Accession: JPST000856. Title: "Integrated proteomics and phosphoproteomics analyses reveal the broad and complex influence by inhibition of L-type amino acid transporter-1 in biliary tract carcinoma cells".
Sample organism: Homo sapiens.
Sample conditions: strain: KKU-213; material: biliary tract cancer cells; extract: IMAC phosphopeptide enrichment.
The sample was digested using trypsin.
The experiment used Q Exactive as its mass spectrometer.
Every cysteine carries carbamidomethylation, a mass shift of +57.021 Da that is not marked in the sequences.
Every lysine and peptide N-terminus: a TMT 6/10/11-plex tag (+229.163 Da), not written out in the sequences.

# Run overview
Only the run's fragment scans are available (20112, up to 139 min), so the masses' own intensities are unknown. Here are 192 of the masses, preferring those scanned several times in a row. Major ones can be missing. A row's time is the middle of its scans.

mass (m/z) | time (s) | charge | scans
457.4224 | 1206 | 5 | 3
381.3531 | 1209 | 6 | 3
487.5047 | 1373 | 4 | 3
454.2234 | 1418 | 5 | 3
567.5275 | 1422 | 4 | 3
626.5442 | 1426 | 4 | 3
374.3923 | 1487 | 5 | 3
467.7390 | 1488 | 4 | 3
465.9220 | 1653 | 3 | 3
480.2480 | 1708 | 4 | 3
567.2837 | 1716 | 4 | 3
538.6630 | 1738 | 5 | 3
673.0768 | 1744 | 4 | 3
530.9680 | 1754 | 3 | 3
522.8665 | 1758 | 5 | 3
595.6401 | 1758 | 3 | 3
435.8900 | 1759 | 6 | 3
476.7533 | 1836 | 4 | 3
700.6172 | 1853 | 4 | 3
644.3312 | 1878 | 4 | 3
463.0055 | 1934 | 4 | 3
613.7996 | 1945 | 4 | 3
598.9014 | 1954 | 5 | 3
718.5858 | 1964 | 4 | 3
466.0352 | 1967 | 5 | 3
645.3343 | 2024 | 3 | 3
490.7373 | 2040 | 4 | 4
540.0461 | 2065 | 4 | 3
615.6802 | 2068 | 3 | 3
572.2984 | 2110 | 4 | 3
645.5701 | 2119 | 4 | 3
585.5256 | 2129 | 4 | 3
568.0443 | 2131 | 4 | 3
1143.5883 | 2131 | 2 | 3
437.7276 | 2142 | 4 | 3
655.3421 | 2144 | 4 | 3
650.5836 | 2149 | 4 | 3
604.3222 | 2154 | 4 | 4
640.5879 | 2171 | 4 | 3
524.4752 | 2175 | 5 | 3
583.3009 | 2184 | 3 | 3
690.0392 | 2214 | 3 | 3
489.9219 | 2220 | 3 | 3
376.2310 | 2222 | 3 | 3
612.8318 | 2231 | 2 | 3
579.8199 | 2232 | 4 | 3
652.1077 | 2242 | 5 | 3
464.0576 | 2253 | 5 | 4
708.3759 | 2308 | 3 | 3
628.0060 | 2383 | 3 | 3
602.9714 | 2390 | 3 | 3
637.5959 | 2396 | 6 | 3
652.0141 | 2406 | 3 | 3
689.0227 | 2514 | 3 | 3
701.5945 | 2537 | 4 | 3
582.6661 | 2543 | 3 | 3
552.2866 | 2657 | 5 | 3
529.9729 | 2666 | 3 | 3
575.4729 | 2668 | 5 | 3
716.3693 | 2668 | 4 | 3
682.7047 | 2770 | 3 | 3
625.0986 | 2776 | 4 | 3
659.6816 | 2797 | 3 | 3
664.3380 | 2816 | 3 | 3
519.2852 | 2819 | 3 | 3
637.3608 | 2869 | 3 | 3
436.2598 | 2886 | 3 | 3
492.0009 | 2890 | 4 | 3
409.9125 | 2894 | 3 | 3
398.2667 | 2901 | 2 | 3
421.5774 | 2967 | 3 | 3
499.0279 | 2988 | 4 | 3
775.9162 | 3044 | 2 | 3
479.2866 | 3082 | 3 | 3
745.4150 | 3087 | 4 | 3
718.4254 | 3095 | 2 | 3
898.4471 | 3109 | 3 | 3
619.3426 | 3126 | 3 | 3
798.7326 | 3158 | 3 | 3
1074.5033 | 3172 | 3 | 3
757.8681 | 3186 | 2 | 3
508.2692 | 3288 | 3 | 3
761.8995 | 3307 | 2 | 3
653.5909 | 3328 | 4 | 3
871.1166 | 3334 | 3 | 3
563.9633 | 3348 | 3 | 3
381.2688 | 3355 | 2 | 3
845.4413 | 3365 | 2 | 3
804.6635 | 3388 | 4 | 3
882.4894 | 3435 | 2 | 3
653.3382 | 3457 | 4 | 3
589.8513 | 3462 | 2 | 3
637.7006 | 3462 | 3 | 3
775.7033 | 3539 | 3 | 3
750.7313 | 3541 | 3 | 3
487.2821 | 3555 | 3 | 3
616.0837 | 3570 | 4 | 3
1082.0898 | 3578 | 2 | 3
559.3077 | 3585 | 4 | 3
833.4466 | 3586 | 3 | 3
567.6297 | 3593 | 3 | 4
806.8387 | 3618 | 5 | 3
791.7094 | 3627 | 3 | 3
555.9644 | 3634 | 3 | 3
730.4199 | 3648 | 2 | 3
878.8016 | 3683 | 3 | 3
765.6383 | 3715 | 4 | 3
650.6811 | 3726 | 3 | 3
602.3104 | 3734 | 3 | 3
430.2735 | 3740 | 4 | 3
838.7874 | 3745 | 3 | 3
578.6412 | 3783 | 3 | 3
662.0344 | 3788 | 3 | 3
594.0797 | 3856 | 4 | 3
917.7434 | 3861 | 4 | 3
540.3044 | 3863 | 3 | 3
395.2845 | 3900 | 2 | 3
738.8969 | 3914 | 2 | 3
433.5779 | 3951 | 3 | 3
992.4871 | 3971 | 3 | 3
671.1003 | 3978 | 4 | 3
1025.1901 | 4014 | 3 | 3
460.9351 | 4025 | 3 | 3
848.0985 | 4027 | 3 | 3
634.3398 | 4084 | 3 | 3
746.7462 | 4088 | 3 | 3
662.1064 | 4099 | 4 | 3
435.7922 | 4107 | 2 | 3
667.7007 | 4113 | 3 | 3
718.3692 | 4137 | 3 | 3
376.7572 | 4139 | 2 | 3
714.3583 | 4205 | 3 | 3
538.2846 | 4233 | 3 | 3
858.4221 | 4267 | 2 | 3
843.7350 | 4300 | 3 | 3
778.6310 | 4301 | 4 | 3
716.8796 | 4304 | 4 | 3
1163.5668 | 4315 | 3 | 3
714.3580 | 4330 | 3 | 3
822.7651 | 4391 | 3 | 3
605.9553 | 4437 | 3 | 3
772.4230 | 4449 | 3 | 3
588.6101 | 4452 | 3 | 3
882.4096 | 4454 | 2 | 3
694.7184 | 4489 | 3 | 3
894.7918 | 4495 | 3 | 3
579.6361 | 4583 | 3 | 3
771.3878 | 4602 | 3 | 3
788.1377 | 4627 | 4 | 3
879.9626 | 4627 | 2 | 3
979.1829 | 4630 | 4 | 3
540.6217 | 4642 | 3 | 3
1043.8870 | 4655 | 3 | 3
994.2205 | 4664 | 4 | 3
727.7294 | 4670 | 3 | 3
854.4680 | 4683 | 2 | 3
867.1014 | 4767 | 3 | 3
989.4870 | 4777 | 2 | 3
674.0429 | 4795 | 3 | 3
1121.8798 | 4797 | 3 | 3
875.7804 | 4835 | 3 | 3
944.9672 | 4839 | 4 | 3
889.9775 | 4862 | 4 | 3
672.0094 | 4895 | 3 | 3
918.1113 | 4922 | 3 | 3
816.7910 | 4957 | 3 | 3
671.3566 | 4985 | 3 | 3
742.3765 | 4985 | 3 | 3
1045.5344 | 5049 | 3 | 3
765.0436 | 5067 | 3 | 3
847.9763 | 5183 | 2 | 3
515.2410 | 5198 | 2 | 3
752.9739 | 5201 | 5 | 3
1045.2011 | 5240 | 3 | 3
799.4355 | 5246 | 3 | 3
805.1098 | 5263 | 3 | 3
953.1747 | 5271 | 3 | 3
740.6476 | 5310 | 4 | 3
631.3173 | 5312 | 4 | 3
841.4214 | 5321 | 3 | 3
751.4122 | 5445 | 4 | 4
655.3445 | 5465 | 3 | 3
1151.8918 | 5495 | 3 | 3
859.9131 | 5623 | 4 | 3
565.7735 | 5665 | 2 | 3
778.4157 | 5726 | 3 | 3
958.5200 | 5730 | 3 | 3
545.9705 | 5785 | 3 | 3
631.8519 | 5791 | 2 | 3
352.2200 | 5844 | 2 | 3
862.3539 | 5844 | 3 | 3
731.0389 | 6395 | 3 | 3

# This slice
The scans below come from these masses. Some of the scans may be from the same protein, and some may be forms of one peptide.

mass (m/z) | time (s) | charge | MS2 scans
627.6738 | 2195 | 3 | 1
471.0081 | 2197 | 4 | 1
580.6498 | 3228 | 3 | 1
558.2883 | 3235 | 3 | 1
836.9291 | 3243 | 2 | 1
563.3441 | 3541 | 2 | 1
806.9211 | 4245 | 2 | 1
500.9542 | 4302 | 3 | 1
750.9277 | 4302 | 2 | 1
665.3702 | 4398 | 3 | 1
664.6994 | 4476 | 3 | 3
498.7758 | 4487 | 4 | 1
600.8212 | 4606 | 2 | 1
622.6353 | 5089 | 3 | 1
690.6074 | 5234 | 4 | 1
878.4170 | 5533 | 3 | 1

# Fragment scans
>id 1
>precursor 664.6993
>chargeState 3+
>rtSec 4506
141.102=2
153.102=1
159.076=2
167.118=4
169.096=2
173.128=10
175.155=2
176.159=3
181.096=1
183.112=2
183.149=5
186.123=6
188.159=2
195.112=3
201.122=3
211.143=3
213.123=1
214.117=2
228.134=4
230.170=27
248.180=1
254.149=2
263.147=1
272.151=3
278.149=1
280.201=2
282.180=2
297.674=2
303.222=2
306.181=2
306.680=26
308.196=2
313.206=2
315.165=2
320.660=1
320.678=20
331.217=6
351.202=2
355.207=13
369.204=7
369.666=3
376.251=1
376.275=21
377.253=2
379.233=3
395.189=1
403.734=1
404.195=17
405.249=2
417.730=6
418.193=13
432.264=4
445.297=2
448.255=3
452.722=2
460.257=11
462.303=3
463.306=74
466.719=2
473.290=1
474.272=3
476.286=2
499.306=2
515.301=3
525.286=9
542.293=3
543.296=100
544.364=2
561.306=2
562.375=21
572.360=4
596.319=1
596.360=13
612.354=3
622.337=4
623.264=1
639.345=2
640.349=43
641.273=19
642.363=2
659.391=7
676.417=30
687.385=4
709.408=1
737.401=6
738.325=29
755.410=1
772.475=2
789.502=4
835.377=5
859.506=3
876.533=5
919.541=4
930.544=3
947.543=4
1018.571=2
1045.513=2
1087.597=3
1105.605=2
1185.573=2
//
Peak identities: y(1) +K = 376.275; y(2) +S = 463.306; y(3) +V = 562.375; y(4) +N = 676.417; y(5) +L = 789.502; y(6) +S = 876.533; b(1) +T = 331.217; b(2) +E = 460.257; b(3) +T[+79.9663] = 641.273; b(4) +P = 738.325; b(5) +P = 835.377; b(7) +PL = 1045.513; y(2)-H2O = 445.297; y(3)-H2O = 544.364; y(4)-NH3 = 659.391; y(5)-NH3 = 772.475; y(6)-NH3 = 859.506; y(7)-NH3 = 930.544; b(3)-H3PO4 = 543.296; b(3)-H2O = 623.264; b(4)-H3PO4 = 640.349; b(5)-H3PO4 = 737.401; b(7)-H3PO4 = 947.543; b(8)-H3PO4 = 1018.571; b(9)-H3PO4 = 1105.605; b(9)-H2O = 1185.573; a(1) = 303.222; a(2) = 432.264; internal AS = 159.076; internal PP-CO = 167.118; internal SL-CO = 173.128; internal SL-H2O = 183.112; internal PL-CO = 183.149; internal NV-CO = 186.123; internal PP = 195.112; internal SL = 201.122; internal PL = 211.143; internal NV = 214.117; internal LN = 228.134; internal PLA = 282.180; internal PPL = 308.196; internal SLN = 315.165; internal PPLA = 379.233; internal PPPL = 405.249; internal PPPLA = 476.286; whole tag = 230.170
Candidate: TET[+79.9663]PPPLASLNVSK [firm, 99%]
Source protein: Protein LSM12 (LSM12, Q3MHD2)

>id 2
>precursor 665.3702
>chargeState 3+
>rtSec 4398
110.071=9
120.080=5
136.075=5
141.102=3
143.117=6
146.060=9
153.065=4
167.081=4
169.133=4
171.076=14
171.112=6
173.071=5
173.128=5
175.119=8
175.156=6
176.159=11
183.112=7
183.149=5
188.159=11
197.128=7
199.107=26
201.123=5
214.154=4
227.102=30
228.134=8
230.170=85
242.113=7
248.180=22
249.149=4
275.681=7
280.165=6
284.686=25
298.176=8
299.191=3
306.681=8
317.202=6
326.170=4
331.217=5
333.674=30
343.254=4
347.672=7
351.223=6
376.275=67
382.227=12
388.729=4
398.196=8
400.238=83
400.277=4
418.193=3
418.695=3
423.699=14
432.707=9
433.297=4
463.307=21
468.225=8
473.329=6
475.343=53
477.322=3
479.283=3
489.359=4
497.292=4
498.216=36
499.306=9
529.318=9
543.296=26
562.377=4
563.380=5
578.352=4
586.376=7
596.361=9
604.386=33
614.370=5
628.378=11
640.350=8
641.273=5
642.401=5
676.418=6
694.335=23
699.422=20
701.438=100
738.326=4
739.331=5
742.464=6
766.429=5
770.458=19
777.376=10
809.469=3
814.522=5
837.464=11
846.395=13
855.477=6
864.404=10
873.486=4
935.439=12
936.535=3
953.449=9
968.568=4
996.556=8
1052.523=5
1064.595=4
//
Peak identities: y(1) +K = 376.275; y(2) +V = 475.343; y(3) +E = 604.386; y(4) +P = 701.438; y(4)++ = 351.223; y(5) +I = 814.522; b(1) +S = 317.202; b(2) +T[+79.9663] = 498.216; b(4) +PV = 694.335; b(7) +TSA = 953.449; b(8) +V = 1052.523; y(3)-H2O = 586.376; b(2)-H3PO4 = 400.238; b(3)-H3PO4 = 497.292; b(4)-H3PO4 = 596.361; b(5)-H2O = 777.376; b(6)-H2O = 864.404; b(7)-H3PO4 = 855.477; b(7)-H2O = 935.439; internal PVT-H2O = 280.165; internal PVT = 298.176; internal PEV = 326.170; whole tag = 230.170
Candidate: ST[+79.9663]PVTSAVQIPEVK [firm, 98%]
Source protein: Zinc finger RNA-binding protein (ZFR, Q96KR1)

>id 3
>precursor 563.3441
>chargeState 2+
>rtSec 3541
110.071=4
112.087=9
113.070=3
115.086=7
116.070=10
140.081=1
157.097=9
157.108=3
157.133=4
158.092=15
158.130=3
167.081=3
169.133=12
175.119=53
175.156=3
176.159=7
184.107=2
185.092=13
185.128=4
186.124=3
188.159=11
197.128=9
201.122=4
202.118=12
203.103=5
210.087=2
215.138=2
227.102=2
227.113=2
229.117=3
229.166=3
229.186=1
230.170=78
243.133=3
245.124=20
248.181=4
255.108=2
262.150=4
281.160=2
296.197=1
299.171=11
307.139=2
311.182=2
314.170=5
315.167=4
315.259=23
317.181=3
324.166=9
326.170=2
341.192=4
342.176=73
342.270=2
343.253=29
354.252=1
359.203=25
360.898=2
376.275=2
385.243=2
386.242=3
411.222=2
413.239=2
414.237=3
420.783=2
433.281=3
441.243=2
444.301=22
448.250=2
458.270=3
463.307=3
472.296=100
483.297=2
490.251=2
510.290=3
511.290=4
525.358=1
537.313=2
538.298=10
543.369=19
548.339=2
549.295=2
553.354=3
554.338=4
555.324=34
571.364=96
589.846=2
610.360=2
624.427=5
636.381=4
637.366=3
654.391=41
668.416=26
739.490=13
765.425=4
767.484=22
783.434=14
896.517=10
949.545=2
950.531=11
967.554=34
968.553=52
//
Peak identities: y(1) +R = 175.119; y(2) +S = 262.150; y(3) +P = 359.203; y(4) +V = 458.270; y(5) +P = 555.324; y(6) +V = 654.391; y(7) +E = 783.434; b(1) +L = 343.253; b(2) +E = 472.296; b(3) +V = 571.364; b(4) +P = 668.416; b(5) +V = 767.484; y(1)-H2O = 157.108; y(1)-NH3 = 158.092; y(2)-NH3 = 245.124; y(3)-H2O = 341.192; y(3)-NH3 = 342.176; y(4)-NH3 = 441.243; y(5)-H2O = 537.313; y(5)-NH3 = 538.298; y(6)-H2O = 636.381; y(6)-NH3 = 637.366; y(7)-H2O = 765.425; b(3)-H2O = 553.354; a(1) = 315.259; a(2) = 444.301; a(3) = 543.369; a(5) = 739.490; precursor-H2O++ = 554.338; internal PS-CO = 157.097; internal PS-H2O = 167.081; internal VP-CO = 169.133; internal PS = 185.092; internal VP = 197.128; internal EV-CO = 201.122; internal EV = 229.117; internal VPV = 296.197; internal EVP = 326.170; Imm-R-NH3 = 112.087; whole tag = 230.170
Candidate: LEVPVPSR [firm, 99%]
Source protein: cAMP-dependent protein kinase type II-alpha regulatory subunit (PRKAR2A, P13861)

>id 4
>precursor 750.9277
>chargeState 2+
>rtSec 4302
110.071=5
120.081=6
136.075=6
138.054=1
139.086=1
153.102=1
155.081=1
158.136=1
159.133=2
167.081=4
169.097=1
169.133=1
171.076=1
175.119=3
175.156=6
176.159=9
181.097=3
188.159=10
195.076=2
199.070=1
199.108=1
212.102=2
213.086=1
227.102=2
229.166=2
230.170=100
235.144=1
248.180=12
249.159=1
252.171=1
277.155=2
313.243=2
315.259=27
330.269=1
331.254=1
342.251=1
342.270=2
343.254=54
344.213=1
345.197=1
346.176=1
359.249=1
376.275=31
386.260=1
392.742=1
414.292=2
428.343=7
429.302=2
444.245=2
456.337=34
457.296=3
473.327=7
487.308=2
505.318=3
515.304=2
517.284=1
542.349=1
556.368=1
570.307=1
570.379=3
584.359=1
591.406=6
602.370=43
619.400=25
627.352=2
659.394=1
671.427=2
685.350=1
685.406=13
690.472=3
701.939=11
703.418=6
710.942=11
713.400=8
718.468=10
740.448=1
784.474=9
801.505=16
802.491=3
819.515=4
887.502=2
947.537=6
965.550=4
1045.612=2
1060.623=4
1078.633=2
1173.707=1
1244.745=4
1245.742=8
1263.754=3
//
Peak identities: y(1) +K = 376.275; y(2) +E = 505.318; y(3) +P = 602.370; b(1) +L = 343.254; b(2) +I = 456.337; b(3) +Y = 619.400; b(4) +V = 718.468; y(1)-NH3 = 359.249; y(2)-H2O = 487.308; y(3)-H2O = 584.359; y(4)-H3PO4 = 685.406; y(5)-H3PO4 = 784.474; y(5)-H3PO4++ = 392.742; y(6)-H3PO4 = 947.537; y(7)-H3PO4 = 1060.623; b(5)-H3PO4 = 801.505; a(1) = 315.259; a(2) = 428.343; a(3) = 591.406; a(4) = 690.472; precursor-H3PO4++ = 701.939; internal PE-CO = 199.108; internal PE = 227.102; internal IY-CO = 249.159; internal IY = 277.155; Imm-Y = 136.075; whole tag = 230.170
Candidate: LIYVT[+79.9663]PEK [firm, 99%]
Source protein: ATP-dependent DNA helicase Q1 (RECQL, P46063) (or a close relative)

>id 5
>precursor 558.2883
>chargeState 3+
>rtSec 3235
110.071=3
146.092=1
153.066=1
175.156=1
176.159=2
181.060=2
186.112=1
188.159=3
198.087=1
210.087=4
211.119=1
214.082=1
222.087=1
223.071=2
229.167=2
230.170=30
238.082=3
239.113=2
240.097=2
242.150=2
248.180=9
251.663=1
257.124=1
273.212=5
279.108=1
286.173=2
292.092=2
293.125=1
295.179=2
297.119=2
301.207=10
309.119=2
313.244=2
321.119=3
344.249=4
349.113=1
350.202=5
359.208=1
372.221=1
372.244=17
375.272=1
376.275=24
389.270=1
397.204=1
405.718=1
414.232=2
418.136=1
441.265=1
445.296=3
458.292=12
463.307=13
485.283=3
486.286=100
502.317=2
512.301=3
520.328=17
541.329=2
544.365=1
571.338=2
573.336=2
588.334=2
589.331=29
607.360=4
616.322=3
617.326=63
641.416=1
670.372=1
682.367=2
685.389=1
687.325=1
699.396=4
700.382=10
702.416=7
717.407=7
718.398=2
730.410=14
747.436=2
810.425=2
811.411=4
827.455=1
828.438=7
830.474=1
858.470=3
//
Peak identities: y(1) +K = 376.275; y(2) +S = 463.307; y(3) +G = 520.328; y(4) +S[+79.9663] = 687.325; b(1) +A = 301.207; b(2) +A = 372.244; b(3) +N = 486.286; b(4) +M = 617.326; b(5) +L = 730.410; b(6) +Q = 858.470; y(2)-H2O = 445.296; y(3)-H2O = 502.317; y(3)-H2O++ = 251.663; y(4)-H3PO4++ = 295.179; y(5)-H3PO4 = 717.407; y(5)-H3PO4++ = 359.208; a(1) = 273.212; a(2) = 344.249; a(3) = 458.292; a(4) = 589.331; a(5) = 702.416; a(6) = 830.474; internal LQ = 242.150; internal QQ = 257.124; whole tag = 230.170
Candidate: AANMLQQS[+79.9663]GSK [firm, 99%]
Source protein: ATP-dependent DNA helicase Q1 (RECQL, P46063)

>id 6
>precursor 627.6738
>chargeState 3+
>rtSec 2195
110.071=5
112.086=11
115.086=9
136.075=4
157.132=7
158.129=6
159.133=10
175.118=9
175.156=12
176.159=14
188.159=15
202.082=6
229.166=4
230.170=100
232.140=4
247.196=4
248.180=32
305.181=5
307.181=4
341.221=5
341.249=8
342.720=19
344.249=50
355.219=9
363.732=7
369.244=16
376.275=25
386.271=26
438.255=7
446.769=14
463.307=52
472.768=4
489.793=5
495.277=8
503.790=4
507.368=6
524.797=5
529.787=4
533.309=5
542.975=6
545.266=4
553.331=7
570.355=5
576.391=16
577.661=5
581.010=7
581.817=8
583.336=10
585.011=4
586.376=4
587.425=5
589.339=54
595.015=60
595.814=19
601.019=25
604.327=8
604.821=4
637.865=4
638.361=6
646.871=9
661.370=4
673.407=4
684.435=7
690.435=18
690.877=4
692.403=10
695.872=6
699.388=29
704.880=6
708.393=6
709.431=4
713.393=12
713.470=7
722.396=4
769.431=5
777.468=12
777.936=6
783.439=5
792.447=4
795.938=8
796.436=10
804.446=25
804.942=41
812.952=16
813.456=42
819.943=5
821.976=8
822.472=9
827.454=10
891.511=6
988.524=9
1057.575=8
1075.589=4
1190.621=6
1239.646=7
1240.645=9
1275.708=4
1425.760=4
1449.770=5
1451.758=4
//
Peak identities: y(1) +K = 376.275; y(2) +S = 463.307; y(3) +I = 576.391; y(4) +N = 690.435; y(5) +S = 777.468; y(6) +N = 891.511; b(1) +R = 386.271; b(3) +PS = 570.355; b(4)++ +R = 363.732; y(4)-NH3 = 673.407; y(8)-H3PO4 = 1057.575; y(11)-H3PO4++ = 699.388; b(3)-NH3 = 553.331; b(4)-NH3 = 709.431; b(4)-NH3++ = 355.219; b(6)-H3PO4++ = 446.769; b(7)-H3PO4++ = 503.790; b(9)-H3PO4++ = 604.327; precursor-H3PO4+++ = 595.015; Imm-R-NH3 = 112.086; whole tag = 230.170
Candidate: RPSRPS[+79.9663]NSNISK [firm, 99%]
Source protein: Putative ATP-dependent RNA helicase DHX57 (DHX57, Q6P158)

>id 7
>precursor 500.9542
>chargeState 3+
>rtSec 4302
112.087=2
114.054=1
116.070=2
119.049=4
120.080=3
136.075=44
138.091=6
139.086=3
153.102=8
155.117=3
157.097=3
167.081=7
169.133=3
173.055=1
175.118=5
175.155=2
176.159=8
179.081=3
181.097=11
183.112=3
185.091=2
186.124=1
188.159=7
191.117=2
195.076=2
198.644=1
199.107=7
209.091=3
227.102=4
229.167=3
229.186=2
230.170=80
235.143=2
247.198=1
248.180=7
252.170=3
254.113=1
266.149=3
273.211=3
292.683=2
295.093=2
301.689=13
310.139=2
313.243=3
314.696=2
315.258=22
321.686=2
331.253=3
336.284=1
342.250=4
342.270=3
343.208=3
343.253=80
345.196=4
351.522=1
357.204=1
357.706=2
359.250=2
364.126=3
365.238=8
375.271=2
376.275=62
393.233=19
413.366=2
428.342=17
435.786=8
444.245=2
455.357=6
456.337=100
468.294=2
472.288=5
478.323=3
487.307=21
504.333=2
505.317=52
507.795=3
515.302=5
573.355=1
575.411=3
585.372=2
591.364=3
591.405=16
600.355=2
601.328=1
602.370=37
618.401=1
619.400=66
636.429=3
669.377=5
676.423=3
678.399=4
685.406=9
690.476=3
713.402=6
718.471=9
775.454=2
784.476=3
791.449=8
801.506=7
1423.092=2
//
Peak identities: y(1) +K = 376.275; y(2) +E = 505.317; y(3) +P = 602.370; y(3)++ = 301.689; b(1) +L = 343.253; b(2) +I = 456.337; b(3) +Y = 619.400; b(4) +V = 718.471; y(1)-NH3 = 359.250; y(2)-H2O = 487.307; y(3)-H2O++ = 292.683; y(4)-H3PO4 = 685.406; y(4)-H3PO4++ = 343.208; y(5)-H3PO4 = 784.476; b(5)-H3PO4 = 801.506; a(1) = 315.258; a(2) = 428.342; a(3) = 591.405; a(4) = 690.476; precursor-H3PO4+++ = 468.294; internal PE-CO = 199.107; internal PE-H2O = 209.091; internal PE = 227.102; Imm-Y = 136.075; whole tag = 230.170
Candidate: LIYVT[+79.9663]PEK [tentative, 50%]; alternatively LLYVT[+79.9663]PEK [tentative, 50%]
Source protein: ATP-dependent DNA helicase Q1 (RECQL, P46063) (or a close relative)

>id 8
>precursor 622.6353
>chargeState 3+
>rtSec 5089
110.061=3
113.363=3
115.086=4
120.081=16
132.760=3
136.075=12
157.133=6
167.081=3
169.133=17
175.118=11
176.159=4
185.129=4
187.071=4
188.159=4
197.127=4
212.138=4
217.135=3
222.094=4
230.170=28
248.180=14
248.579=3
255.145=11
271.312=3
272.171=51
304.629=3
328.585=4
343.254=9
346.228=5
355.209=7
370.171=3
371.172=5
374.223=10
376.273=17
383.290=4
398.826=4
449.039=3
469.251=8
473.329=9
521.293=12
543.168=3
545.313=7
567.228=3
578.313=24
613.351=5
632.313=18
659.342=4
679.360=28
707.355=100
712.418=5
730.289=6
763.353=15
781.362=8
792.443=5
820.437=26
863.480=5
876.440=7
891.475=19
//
Peak identities: y(1) +R = 175.118; y(2) +P = 272.171; y(4) +NT[+79.9663] = 567.228; y(5) +Y = 730.289; b(2) +GS = 374.223; b(3) +F = 521.293; b(4) +G = 578.313; b(5) +E = 707.355; b(6) +L = 820.437; b(7) +A = 891.475; y(2)-NH3 = 255.145; y(3)-H3PO4 = 355.209; y(4)-H3PO4 = 469.251; y(5)-H3PO4 = 632.313; y(6)-H3PO4 = 763.353; y(7)-H3PO4 = 876.440; a(2) = 346.228; a(5) = 679.360; a(6) = 792.443; a(7) = 863.480; internal LA-CO = 157.133; internal LA = 185.129; internal GE = 187.071; Imm-F = 120.081; Imm-Y = 136.075; whole tag = 230.170
Candidate: GSFGELALMYNT[+79.9663]PR selected as M+1 [firm, 99%]
Source protein: cAMP-dependent protein kinase type II-alpha regulatory subunit (PRKAR2A, P13861) (or a close relative)

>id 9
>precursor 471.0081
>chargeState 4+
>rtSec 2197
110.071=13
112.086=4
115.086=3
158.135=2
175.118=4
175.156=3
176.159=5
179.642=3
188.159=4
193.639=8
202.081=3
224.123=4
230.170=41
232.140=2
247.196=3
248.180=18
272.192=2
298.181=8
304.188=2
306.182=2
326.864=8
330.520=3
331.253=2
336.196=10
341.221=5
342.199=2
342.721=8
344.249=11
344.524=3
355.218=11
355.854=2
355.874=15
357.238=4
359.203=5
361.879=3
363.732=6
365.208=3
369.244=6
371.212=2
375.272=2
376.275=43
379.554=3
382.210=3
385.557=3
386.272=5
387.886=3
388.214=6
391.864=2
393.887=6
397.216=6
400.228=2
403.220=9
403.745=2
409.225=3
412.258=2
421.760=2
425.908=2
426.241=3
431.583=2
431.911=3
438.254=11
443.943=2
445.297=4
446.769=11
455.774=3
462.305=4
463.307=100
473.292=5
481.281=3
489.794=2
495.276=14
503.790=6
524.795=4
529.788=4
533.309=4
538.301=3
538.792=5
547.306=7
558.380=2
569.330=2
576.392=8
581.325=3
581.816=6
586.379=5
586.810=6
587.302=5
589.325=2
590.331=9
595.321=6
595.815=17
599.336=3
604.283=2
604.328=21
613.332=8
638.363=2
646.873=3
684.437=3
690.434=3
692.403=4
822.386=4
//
The same neutral mass as scan 6, at another charge and at about the same time. The peaks in common include scan 6's b(1), b(4)++, y(1), y(2), y(3) and y(4).
Peak identities: y(1) +K = 376.275; y(2) +S = 463.307; y(3) +I = 576.392; y(4) +N = 690.434; b(1) +R = 386.272; b(1)++ = 193.639; b(4)++ +PSR = 363.732; b(5)++ +P = 412.258; y(2)-H2O = 445.297; y(3)-H2O = 558.380; b(4)-NH3++ = 355.218; b(5)-NH3++ = 403.745; b(6)-H3PO4++ = 446.769; b(7)-H3PO4++ = 503.790; b(8)-H3PO4++ = 547.306; b(9)-H3PO4++ = 604.328; Imm-R-NH3 = 112.086; whole tag = 230.170
Candidate: RPSRPS[+79.9663]NSNISK [good, 85%]; alternatively RPSRPSNS[+79.9663]NISK [speculative, 10%]; alternatively RPS[+79.9663]RPSNSNISK [speculative, 5%]
Source protein: Putative ATP-dependent RNA helicase DHX57 (DHX57, Q6P158)

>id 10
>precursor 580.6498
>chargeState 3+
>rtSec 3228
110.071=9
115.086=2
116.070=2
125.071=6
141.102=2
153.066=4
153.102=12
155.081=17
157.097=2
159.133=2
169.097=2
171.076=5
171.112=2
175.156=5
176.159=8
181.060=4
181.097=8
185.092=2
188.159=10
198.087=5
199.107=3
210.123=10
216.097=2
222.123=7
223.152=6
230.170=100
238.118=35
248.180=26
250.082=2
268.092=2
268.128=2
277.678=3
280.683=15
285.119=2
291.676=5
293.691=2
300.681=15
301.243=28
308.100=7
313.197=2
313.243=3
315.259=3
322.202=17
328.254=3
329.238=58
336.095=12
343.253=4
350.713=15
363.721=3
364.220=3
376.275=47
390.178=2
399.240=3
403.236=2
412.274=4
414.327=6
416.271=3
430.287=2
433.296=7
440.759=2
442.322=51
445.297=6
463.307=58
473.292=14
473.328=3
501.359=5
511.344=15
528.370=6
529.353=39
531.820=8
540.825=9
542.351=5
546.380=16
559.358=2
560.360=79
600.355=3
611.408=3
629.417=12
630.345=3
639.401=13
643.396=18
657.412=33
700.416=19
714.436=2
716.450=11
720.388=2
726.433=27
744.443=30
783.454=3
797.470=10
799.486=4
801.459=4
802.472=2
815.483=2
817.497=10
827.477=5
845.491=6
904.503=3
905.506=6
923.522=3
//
Peak identities: y(1) +K = 376.275; y(2) +S = 463.307; y(3) +P = 560.360; y(3)++ = 280.683; b(1) +V = 329.238; b(2) +L = 442.322; b(3) +S = 529.353; b(4) +Q = 657.412; b(5) +S = 744.443; b(6) +T = 845.491; y(2)-H2O = 445.297; y(2)-H2O++ = 223.152; y(3)-H2O = 542.351; y(4)-H3PO4 = 643.396; y(4)-H3PO4++ = 322.202; y(5)-H3PO4 = 700.416; y(5)-H3PO4++ = 350.713; y(6)-H3PO4 = 797.470; y(6)-H3PO4++ = 399.240; b(3)-H2O = 511.344; b(4)-H2O = 639.401; b(5)-H2O = 726.433; b(6)-H2O = 827.477; a(1) = 301.243; a(2) = 414.327; a(3) = 501.359; a(4) = 629.417; a(5) = 716.450; a(6) = 817.497; internal PG = 155.081; internal PS-CO = 157.097; internal TP-CO = 171.112; internal TP-H2O = 181.097; internal PS = 185.092; internal SQ-H2O = 198.087; internal TP = 199.107; internal SQ = 216.097; internal PGT[+79.9663] = 336.095; whole tag = 230.170
Candidate: VLSQSTPGT[+79.9663]PSK [firm, 99%]
Source protein: Protein lin-54 homolog (LIN54, Q6MZP7)

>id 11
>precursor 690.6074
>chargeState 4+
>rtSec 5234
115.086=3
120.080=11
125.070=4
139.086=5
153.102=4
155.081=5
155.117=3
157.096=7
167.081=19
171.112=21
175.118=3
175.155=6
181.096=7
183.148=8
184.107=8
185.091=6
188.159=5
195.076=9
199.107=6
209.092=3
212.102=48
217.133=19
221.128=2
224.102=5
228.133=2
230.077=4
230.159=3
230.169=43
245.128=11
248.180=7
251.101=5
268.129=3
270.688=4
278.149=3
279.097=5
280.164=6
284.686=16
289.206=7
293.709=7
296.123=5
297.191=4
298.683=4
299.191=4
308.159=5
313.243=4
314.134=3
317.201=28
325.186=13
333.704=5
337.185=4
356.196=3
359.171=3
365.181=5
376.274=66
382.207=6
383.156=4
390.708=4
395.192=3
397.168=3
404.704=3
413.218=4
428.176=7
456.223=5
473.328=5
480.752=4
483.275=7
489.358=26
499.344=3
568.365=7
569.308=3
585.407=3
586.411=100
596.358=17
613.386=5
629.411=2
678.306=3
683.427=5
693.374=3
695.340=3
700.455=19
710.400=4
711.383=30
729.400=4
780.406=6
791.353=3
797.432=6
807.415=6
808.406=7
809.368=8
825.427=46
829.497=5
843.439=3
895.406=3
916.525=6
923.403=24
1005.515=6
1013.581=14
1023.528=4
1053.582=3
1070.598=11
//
Peak identities: y(1) +K = 376.274; y(2) +L = 489.358; y(3) +P = 586.411; y(3)++ = 293.709; y(4) +N = 700.455; y(5) +E = 829.497; y(6) +S = 916.525; y(7) +P = 1013.581; y(8) +G = 1070.598; b(1) +S = 317.201; b(5) = 809.368; b(6) +N = 923.403; y(4)-NH3 = 683.427; y(8)-NH3 = 1053.582; b(3)-H3PO4 = 483.275; b(4)-H3PO4 = 596.358; b(5)-H3PO4 = 711.383; b(5)-H2O = 791.353; b(6)-H3PO4 = 825.427; b(8)-H3PO4 = 1023.528; a(1) = 289.206; a(6) = 895.406; internal GP = 155.081; internal PS-CO = 157.096; internal PS-H2O = 167.081; internal LG = 171.112; internal PT-H2O = 181.096; internal NP-CO = 184.107; internal PS = 185.091; internal PT = 199.107; internal NP = 212.102; internal PF-CO = 217.133; internal NL = 228.133; internal DN = 230.077; internal PF = 245.128; internal PSE-H2O = 296.123; internal PSE = 314.134; internal PNL = 325.186; internal FPN = 359.171; internal PNLG = 382.207; internal DNPT = 428.176; internal PFPN = 456.223; internal PFPNL = 569.308; Imm-F = 120.080; whole tag = 230.169
Candidate: SPS[+79.9663]LDNPTPFPNLGPSENPLK [fair, 80%]; alternatively S[+79.9663]PSLDNPTPFPNLGPSENPLK [speculative, 20%]
Source protein: Interferon regulatory factor 3 (IRF3, Q14653)

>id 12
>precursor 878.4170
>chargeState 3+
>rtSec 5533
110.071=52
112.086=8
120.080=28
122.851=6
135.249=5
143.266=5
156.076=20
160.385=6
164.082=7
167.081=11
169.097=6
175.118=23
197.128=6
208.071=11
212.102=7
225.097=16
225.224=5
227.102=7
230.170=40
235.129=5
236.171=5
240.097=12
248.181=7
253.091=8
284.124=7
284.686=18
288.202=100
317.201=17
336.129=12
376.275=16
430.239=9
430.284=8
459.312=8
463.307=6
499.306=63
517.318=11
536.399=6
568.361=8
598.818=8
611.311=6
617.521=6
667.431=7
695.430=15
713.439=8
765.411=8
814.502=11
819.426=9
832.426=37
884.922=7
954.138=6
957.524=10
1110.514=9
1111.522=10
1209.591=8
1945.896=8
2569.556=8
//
Peak identities: y(1) +R = 175.118; y(2) +L = 288.202; y(8) = 832.426; y(10) +YD = 1110.514; y(11) +V = 1209.591; b(1) +S = 317.201; b(2) +L = 430.284; b(3) +S = 517.318; b(5) +PV = 713.439; y(6)-NH3 = 611.311; b(3)-H2O = 499.306; b(5)-H2O = 695.430; b(7)-NH3 = 957.524; internal PA = 169.097; internal PV = 197.128; internal PAD = 284.124; Imm-H = 110.071; Imm-R-NH3 = 112.086; Imm-F = 120.080; whole tag = 230.170; y(10) isotope = 1111.522
Candidate: SLSPVFNHT[+79.9663]MVYDGFGPADLR selected as M+1 [tentative, 45%]; alternatively SLSPVFN[+0.9840]HT[+79.9663]MVYDGFGPADLR [speculative, 35%]; alternatively SLS[+79.9663]PVFNHTMVYDGFGPADLR selected as M+1 [speculative, 10%]
Source protein: Synaptotagmin-like protein 1 (SYTL1, Q8IYJ3)

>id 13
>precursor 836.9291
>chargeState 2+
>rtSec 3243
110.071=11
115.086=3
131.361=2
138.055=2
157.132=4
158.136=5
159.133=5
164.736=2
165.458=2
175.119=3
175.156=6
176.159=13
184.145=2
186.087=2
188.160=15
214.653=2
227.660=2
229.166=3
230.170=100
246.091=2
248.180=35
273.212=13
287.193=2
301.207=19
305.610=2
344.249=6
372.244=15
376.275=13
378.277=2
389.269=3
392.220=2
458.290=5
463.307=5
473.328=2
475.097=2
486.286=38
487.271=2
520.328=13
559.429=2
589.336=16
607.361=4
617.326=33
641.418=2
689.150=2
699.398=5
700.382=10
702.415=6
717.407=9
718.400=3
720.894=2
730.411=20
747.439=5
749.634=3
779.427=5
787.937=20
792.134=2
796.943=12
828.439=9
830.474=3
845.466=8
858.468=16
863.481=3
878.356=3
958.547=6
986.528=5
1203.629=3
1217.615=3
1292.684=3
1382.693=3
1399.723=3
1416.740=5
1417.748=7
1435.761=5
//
The same neutral mass as scan 5, at another charge and at about the same time. The peaks in common include scan 5's b(2), b(3), b(4), b(5), b(6), y(1), y(2) and y(3).
Peak identities: y(1) +K = 376.275; y(2) +S = 463.307; y(3) +G = 520.328; b(1) +A = 301.207; b(2) +A = 372.244; b(3) +N = 486.286; b(4) +M = 617.326; b(5) +L = 730.411; b(6) +Q = 858.468; b(7) +Q = 986.528; y(5)-H3PO4 = 717.407; y(6)-H3PO4 = 845.466; y(7)-H3PO4 = 958.547; y(9)-H3PO4 = 1203.629; a(1) = 273.212; a(2) = 344.249; a(3) = 458.290; a(4) = 589.336; a(5) = 702.415; a(6) = 830.474; precursor-H3PO4++ = 787.937; internal AN = 186.087; internal NM = 246.091; whole tag = 230.170
Candidate: AANMLQQS[+79.9663]GSK [firm, 99%]
Source protein: ATP-dependent DNA helicase Q1 (RECQL, P46063)

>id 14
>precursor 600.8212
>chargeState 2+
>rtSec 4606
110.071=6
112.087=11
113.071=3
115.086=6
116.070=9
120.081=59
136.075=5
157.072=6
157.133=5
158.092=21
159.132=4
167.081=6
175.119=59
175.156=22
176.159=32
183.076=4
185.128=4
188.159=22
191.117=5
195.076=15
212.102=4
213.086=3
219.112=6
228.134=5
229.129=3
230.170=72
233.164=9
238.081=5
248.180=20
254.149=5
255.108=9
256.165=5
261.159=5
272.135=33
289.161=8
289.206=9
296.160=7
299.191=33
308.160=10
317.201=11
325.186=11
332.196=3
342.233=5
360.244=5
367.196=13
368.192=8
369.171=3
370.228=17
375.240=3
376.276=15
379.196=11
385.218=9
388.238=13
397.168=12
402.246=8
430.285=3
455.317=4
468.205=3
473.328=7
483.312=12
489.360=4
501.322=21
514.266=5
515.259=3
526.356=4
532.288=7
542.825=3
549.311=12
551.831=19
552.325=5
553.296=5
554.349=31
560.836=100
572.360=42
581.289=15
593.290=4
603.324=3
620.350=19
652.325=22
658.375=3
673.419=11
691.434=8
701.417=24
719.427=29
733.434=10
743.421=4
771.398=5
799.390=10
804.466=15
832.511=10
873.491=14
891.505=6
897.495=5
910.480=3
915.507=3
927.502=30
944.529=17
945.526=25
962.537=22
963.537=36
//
Peak identities: y(1) +R = 175.119; y(2) +N = 289.161; y(3) +L = 402.246; y(4) +F = 549.311; y(5) +A = 620.350; y(6) +L = 733.434; y(7) +A = 804.466; b(1) +S[+79.9663] = 397.168; b(2) +A = 468.205; b(3) +L = 581.289; b(4) +A = 652.325; b(5) +F = 799.390; y(1)-NH3 = 158.092; y(2)-NH3 = 272.135; y(3)-NH3 = 385.218; y(4)-NH3 = 532.288; y(5)-NH3 = 603.324; b(2)-H3PO4 = 370.228; b(3)-H3PO4 = 483.312; b(4)-H3PO4 = 554.349; b(5)-H3PO4 = 701.417; a(1) = 369.171; a(3) = 553.296; a(5) = 771.398; precursor-H3PO4++ = 551.831; internal ALA = 256.165; internal LAF = 332.196; Imm-R-NH3 = 112.087; Imm-F = 120.081; whole tag = 230.170
Candidate: S[+79.9663]ALAFLNR [firm, 99%]
Source protein: Rac GTPase-activating protein 1 (RACGAP1, Q9H0H5)

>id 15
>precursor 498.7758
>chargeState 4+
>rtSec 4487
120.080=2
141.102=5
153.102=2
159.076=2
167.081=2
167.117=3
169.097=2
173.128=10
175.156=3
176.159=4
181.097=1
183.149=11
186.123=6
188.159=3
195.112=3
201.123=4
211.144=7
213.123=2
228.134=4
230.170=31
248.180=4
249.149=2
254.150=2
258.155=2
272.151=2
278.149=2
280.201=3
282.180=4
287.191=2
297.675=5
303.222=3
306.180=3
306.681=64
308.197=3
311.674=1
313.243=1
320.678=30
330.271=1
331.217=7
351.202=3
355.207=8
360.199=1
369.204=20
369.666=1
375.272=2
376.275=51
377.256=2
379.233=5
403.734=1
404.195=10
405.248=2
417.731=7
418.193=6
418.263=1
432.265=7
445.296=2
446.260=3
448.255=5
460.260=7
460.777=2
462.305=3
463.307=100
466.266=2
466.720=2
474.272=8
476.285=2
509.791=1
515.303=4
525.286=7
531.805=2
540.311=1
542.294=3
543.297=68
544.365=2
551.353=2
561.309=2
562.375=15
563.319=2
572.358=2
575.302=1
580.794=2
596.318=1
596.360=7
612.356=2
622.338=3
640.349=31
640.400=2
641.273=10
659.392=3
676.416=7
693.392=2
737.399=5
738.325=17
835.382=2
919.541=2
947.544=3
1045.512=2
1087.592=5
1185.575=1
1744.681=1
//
Same neutral mass as scan 1, at another charge and at about the same time. The peaks in common include scan 1's b(3), b(4), b(5), b(7), y(1), y(2), y(3) and y(4).
Peak identities: y(1) +K = 376.275; y(2) +S = 463.307; y(3) +V = 562.375; y(4) +N = 676.416; b(1) +T = 331.217; b(2) +E = 460.260; b(3) +T[+79.9663] = 641.273; b(4) +P = 738.325; b(5) +P = 835.382; b(7) +PL = 1045.512; y(2)-H2O = 445.296; y(3)-H2O = 544.365; y(4)-NH3 = 659.392; b(3)-H3PO4 = 543.297; b(4)-H3PO4 = 640.349; b(5)-H3PO4 = 737.399; b(7)-H3PO4 = 947.544; b(9)-H2O = 1185.575; a(1) = 303.222; a(2) = 432.265; internal AS = 159.076; internal PP-CO = 167.117; internal SL-CO = 173.128; internal PL-CO = 183.149; internal PP = 195.112; internal SL = 201.123; internal PL = 211.144; internal LN = 228.134; internal PLA = 282.180; internal PPL = 308.197; internal PPLA = 379.233; internal PPPL = 405.248; internal PPLAS = 466.266; internal PPPLA = 476.285; internal PPPLAS = 563.319; whole tag = 230.170
Candidate: TET[+79.9663]PPPLASLNVSK [firm, 99%]
Source protein: Protein LSM12 (LSM12, Q3MHD2)

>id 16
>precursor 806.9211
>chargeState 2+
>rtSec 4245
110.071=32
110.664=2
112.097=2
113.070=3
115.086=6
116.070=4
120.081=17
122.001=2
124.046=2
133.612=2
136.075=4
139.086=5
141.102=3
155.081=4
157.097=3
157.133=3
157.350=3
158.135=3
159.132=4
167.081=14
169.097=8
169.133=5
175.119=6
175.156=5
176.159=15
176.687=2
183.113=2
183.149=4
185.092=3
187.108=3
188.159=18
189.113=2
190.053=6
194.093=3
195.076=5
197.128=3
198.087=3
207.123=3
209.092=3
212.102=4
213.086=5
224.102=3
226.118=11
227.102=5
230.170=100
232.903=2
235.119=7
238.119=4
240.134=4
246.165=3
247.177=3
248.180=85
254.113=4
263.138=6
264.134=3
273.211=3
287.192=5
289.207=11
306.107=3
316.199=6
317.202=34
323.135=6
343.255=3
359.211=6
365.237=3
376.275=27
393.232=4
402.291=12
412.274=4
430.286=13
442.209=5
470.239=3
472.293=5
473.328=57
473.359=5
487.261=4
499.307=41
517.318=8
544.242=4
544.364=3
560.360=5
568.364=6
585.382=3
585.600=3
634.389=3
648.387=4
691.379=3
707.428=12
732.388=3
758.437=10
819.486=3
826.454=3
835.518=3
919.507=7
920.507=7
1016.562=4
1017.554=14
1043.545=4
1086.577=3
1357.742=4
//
Peak identities: y(1) +K = 376.275; y(2) +P = 473.328; y(3) +S = 560.360; b(1) +E = 359.211; whole tag = 230.170
Candidate: ESAQLS[+79.9663]GASPK [speculative, 30%]; alternatively something unlisted [fair, 70%]
Source protein: Dapper homolog 1 (DACT1, Q9NYF0), if the peptide is right

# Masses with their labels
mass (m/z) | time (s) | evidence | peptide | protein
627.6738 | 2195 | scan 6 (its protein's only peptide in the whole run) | RPSRPS[+79.9663]NSNISK | DHX57 (rests on one peptide)
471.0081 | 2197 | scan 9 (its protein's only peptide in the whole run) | RPSRPS[+79.9663]NSNISK (site uncertain) | DHX57 (rests on one peptide)
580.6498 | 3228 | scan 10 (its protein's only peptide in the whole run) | VLSQSTPGT[+79.9663]PSK | LIN54 (rests on one peptide)
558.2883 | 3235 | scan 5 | AANMLQQS[+79.9663]GSK | RECQL
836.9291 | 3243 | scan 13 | AANMLQQS[+79.9663]GSK | RECQL
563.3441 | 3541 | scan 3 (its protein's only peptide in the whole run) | LEVPVPSR | PRKAR2A (rests on one peptide)
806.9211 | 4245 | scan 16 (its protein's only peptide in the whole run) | ESAQLS[+79.9663]GASPK (only a guess) | DACT1, if the peptide is right (rests on one peptide)
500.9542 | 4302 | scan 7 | LIYVT[+79.9663]PEK (I or L uncertain) | RECQL (or a close relative)
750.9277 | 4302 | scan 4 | LIYVT[+79.9663]PEK | RECQL (or a close relative)
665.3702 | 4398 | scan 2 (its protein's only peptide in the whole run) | ST[+79.9663]PVTSAVQIPEVK | ZFR (rests on one peptide)
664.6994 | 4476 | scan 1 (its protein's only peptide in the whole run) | TET[+79.9663]PPPLASLNVSK | LSM12 (rests on one peptide)
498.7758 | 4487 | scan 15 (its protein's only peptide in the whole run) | TET[+79.9663]PPPLASLNVSK | LSM12 (rests on one peptide)
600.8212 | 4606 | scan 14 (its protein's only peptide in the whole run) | S[+79.9663]ALAFLNR | RACGAP1 (rests on one peptide)
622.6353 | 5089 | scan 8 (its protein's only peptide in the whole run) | GSFGELALMYNT[+79.9663]PR selected as M+1 | PRKAR2A (or a close relative) (rests on one peptide)
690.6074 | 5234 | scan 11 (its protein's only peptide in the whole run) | SPS[+79.9663]LDNPTPFPNLGPSENPLK (site uncertain) | IRF3 (rests on one peptide)
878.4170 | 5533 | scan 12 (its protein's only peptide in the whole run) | SLSPVFNHT[+79.9663]MVYDGFGPADLR selected as M+1 (modification uncertain) | SYTL1 (rests on one peptide)

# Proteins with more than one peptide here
- Scans 3 and 8: 2 peptides of cAMP-dependent protein kinase type II-alpha regulatory subunit (PRKAR2A, P13861). These scans cover residues 86-93 and 204-217 of its 404 residues. 1 of the peptides could also come from a close relative.
- Scans 4, 5, 7 and 13: 2 peptides of ATP-dependent DNA helicase Q1 (RECQL, P46063). These scans cover residues 186-193 and 627-637 of its 649 residues. 1 of the peptides could also come from a close relative.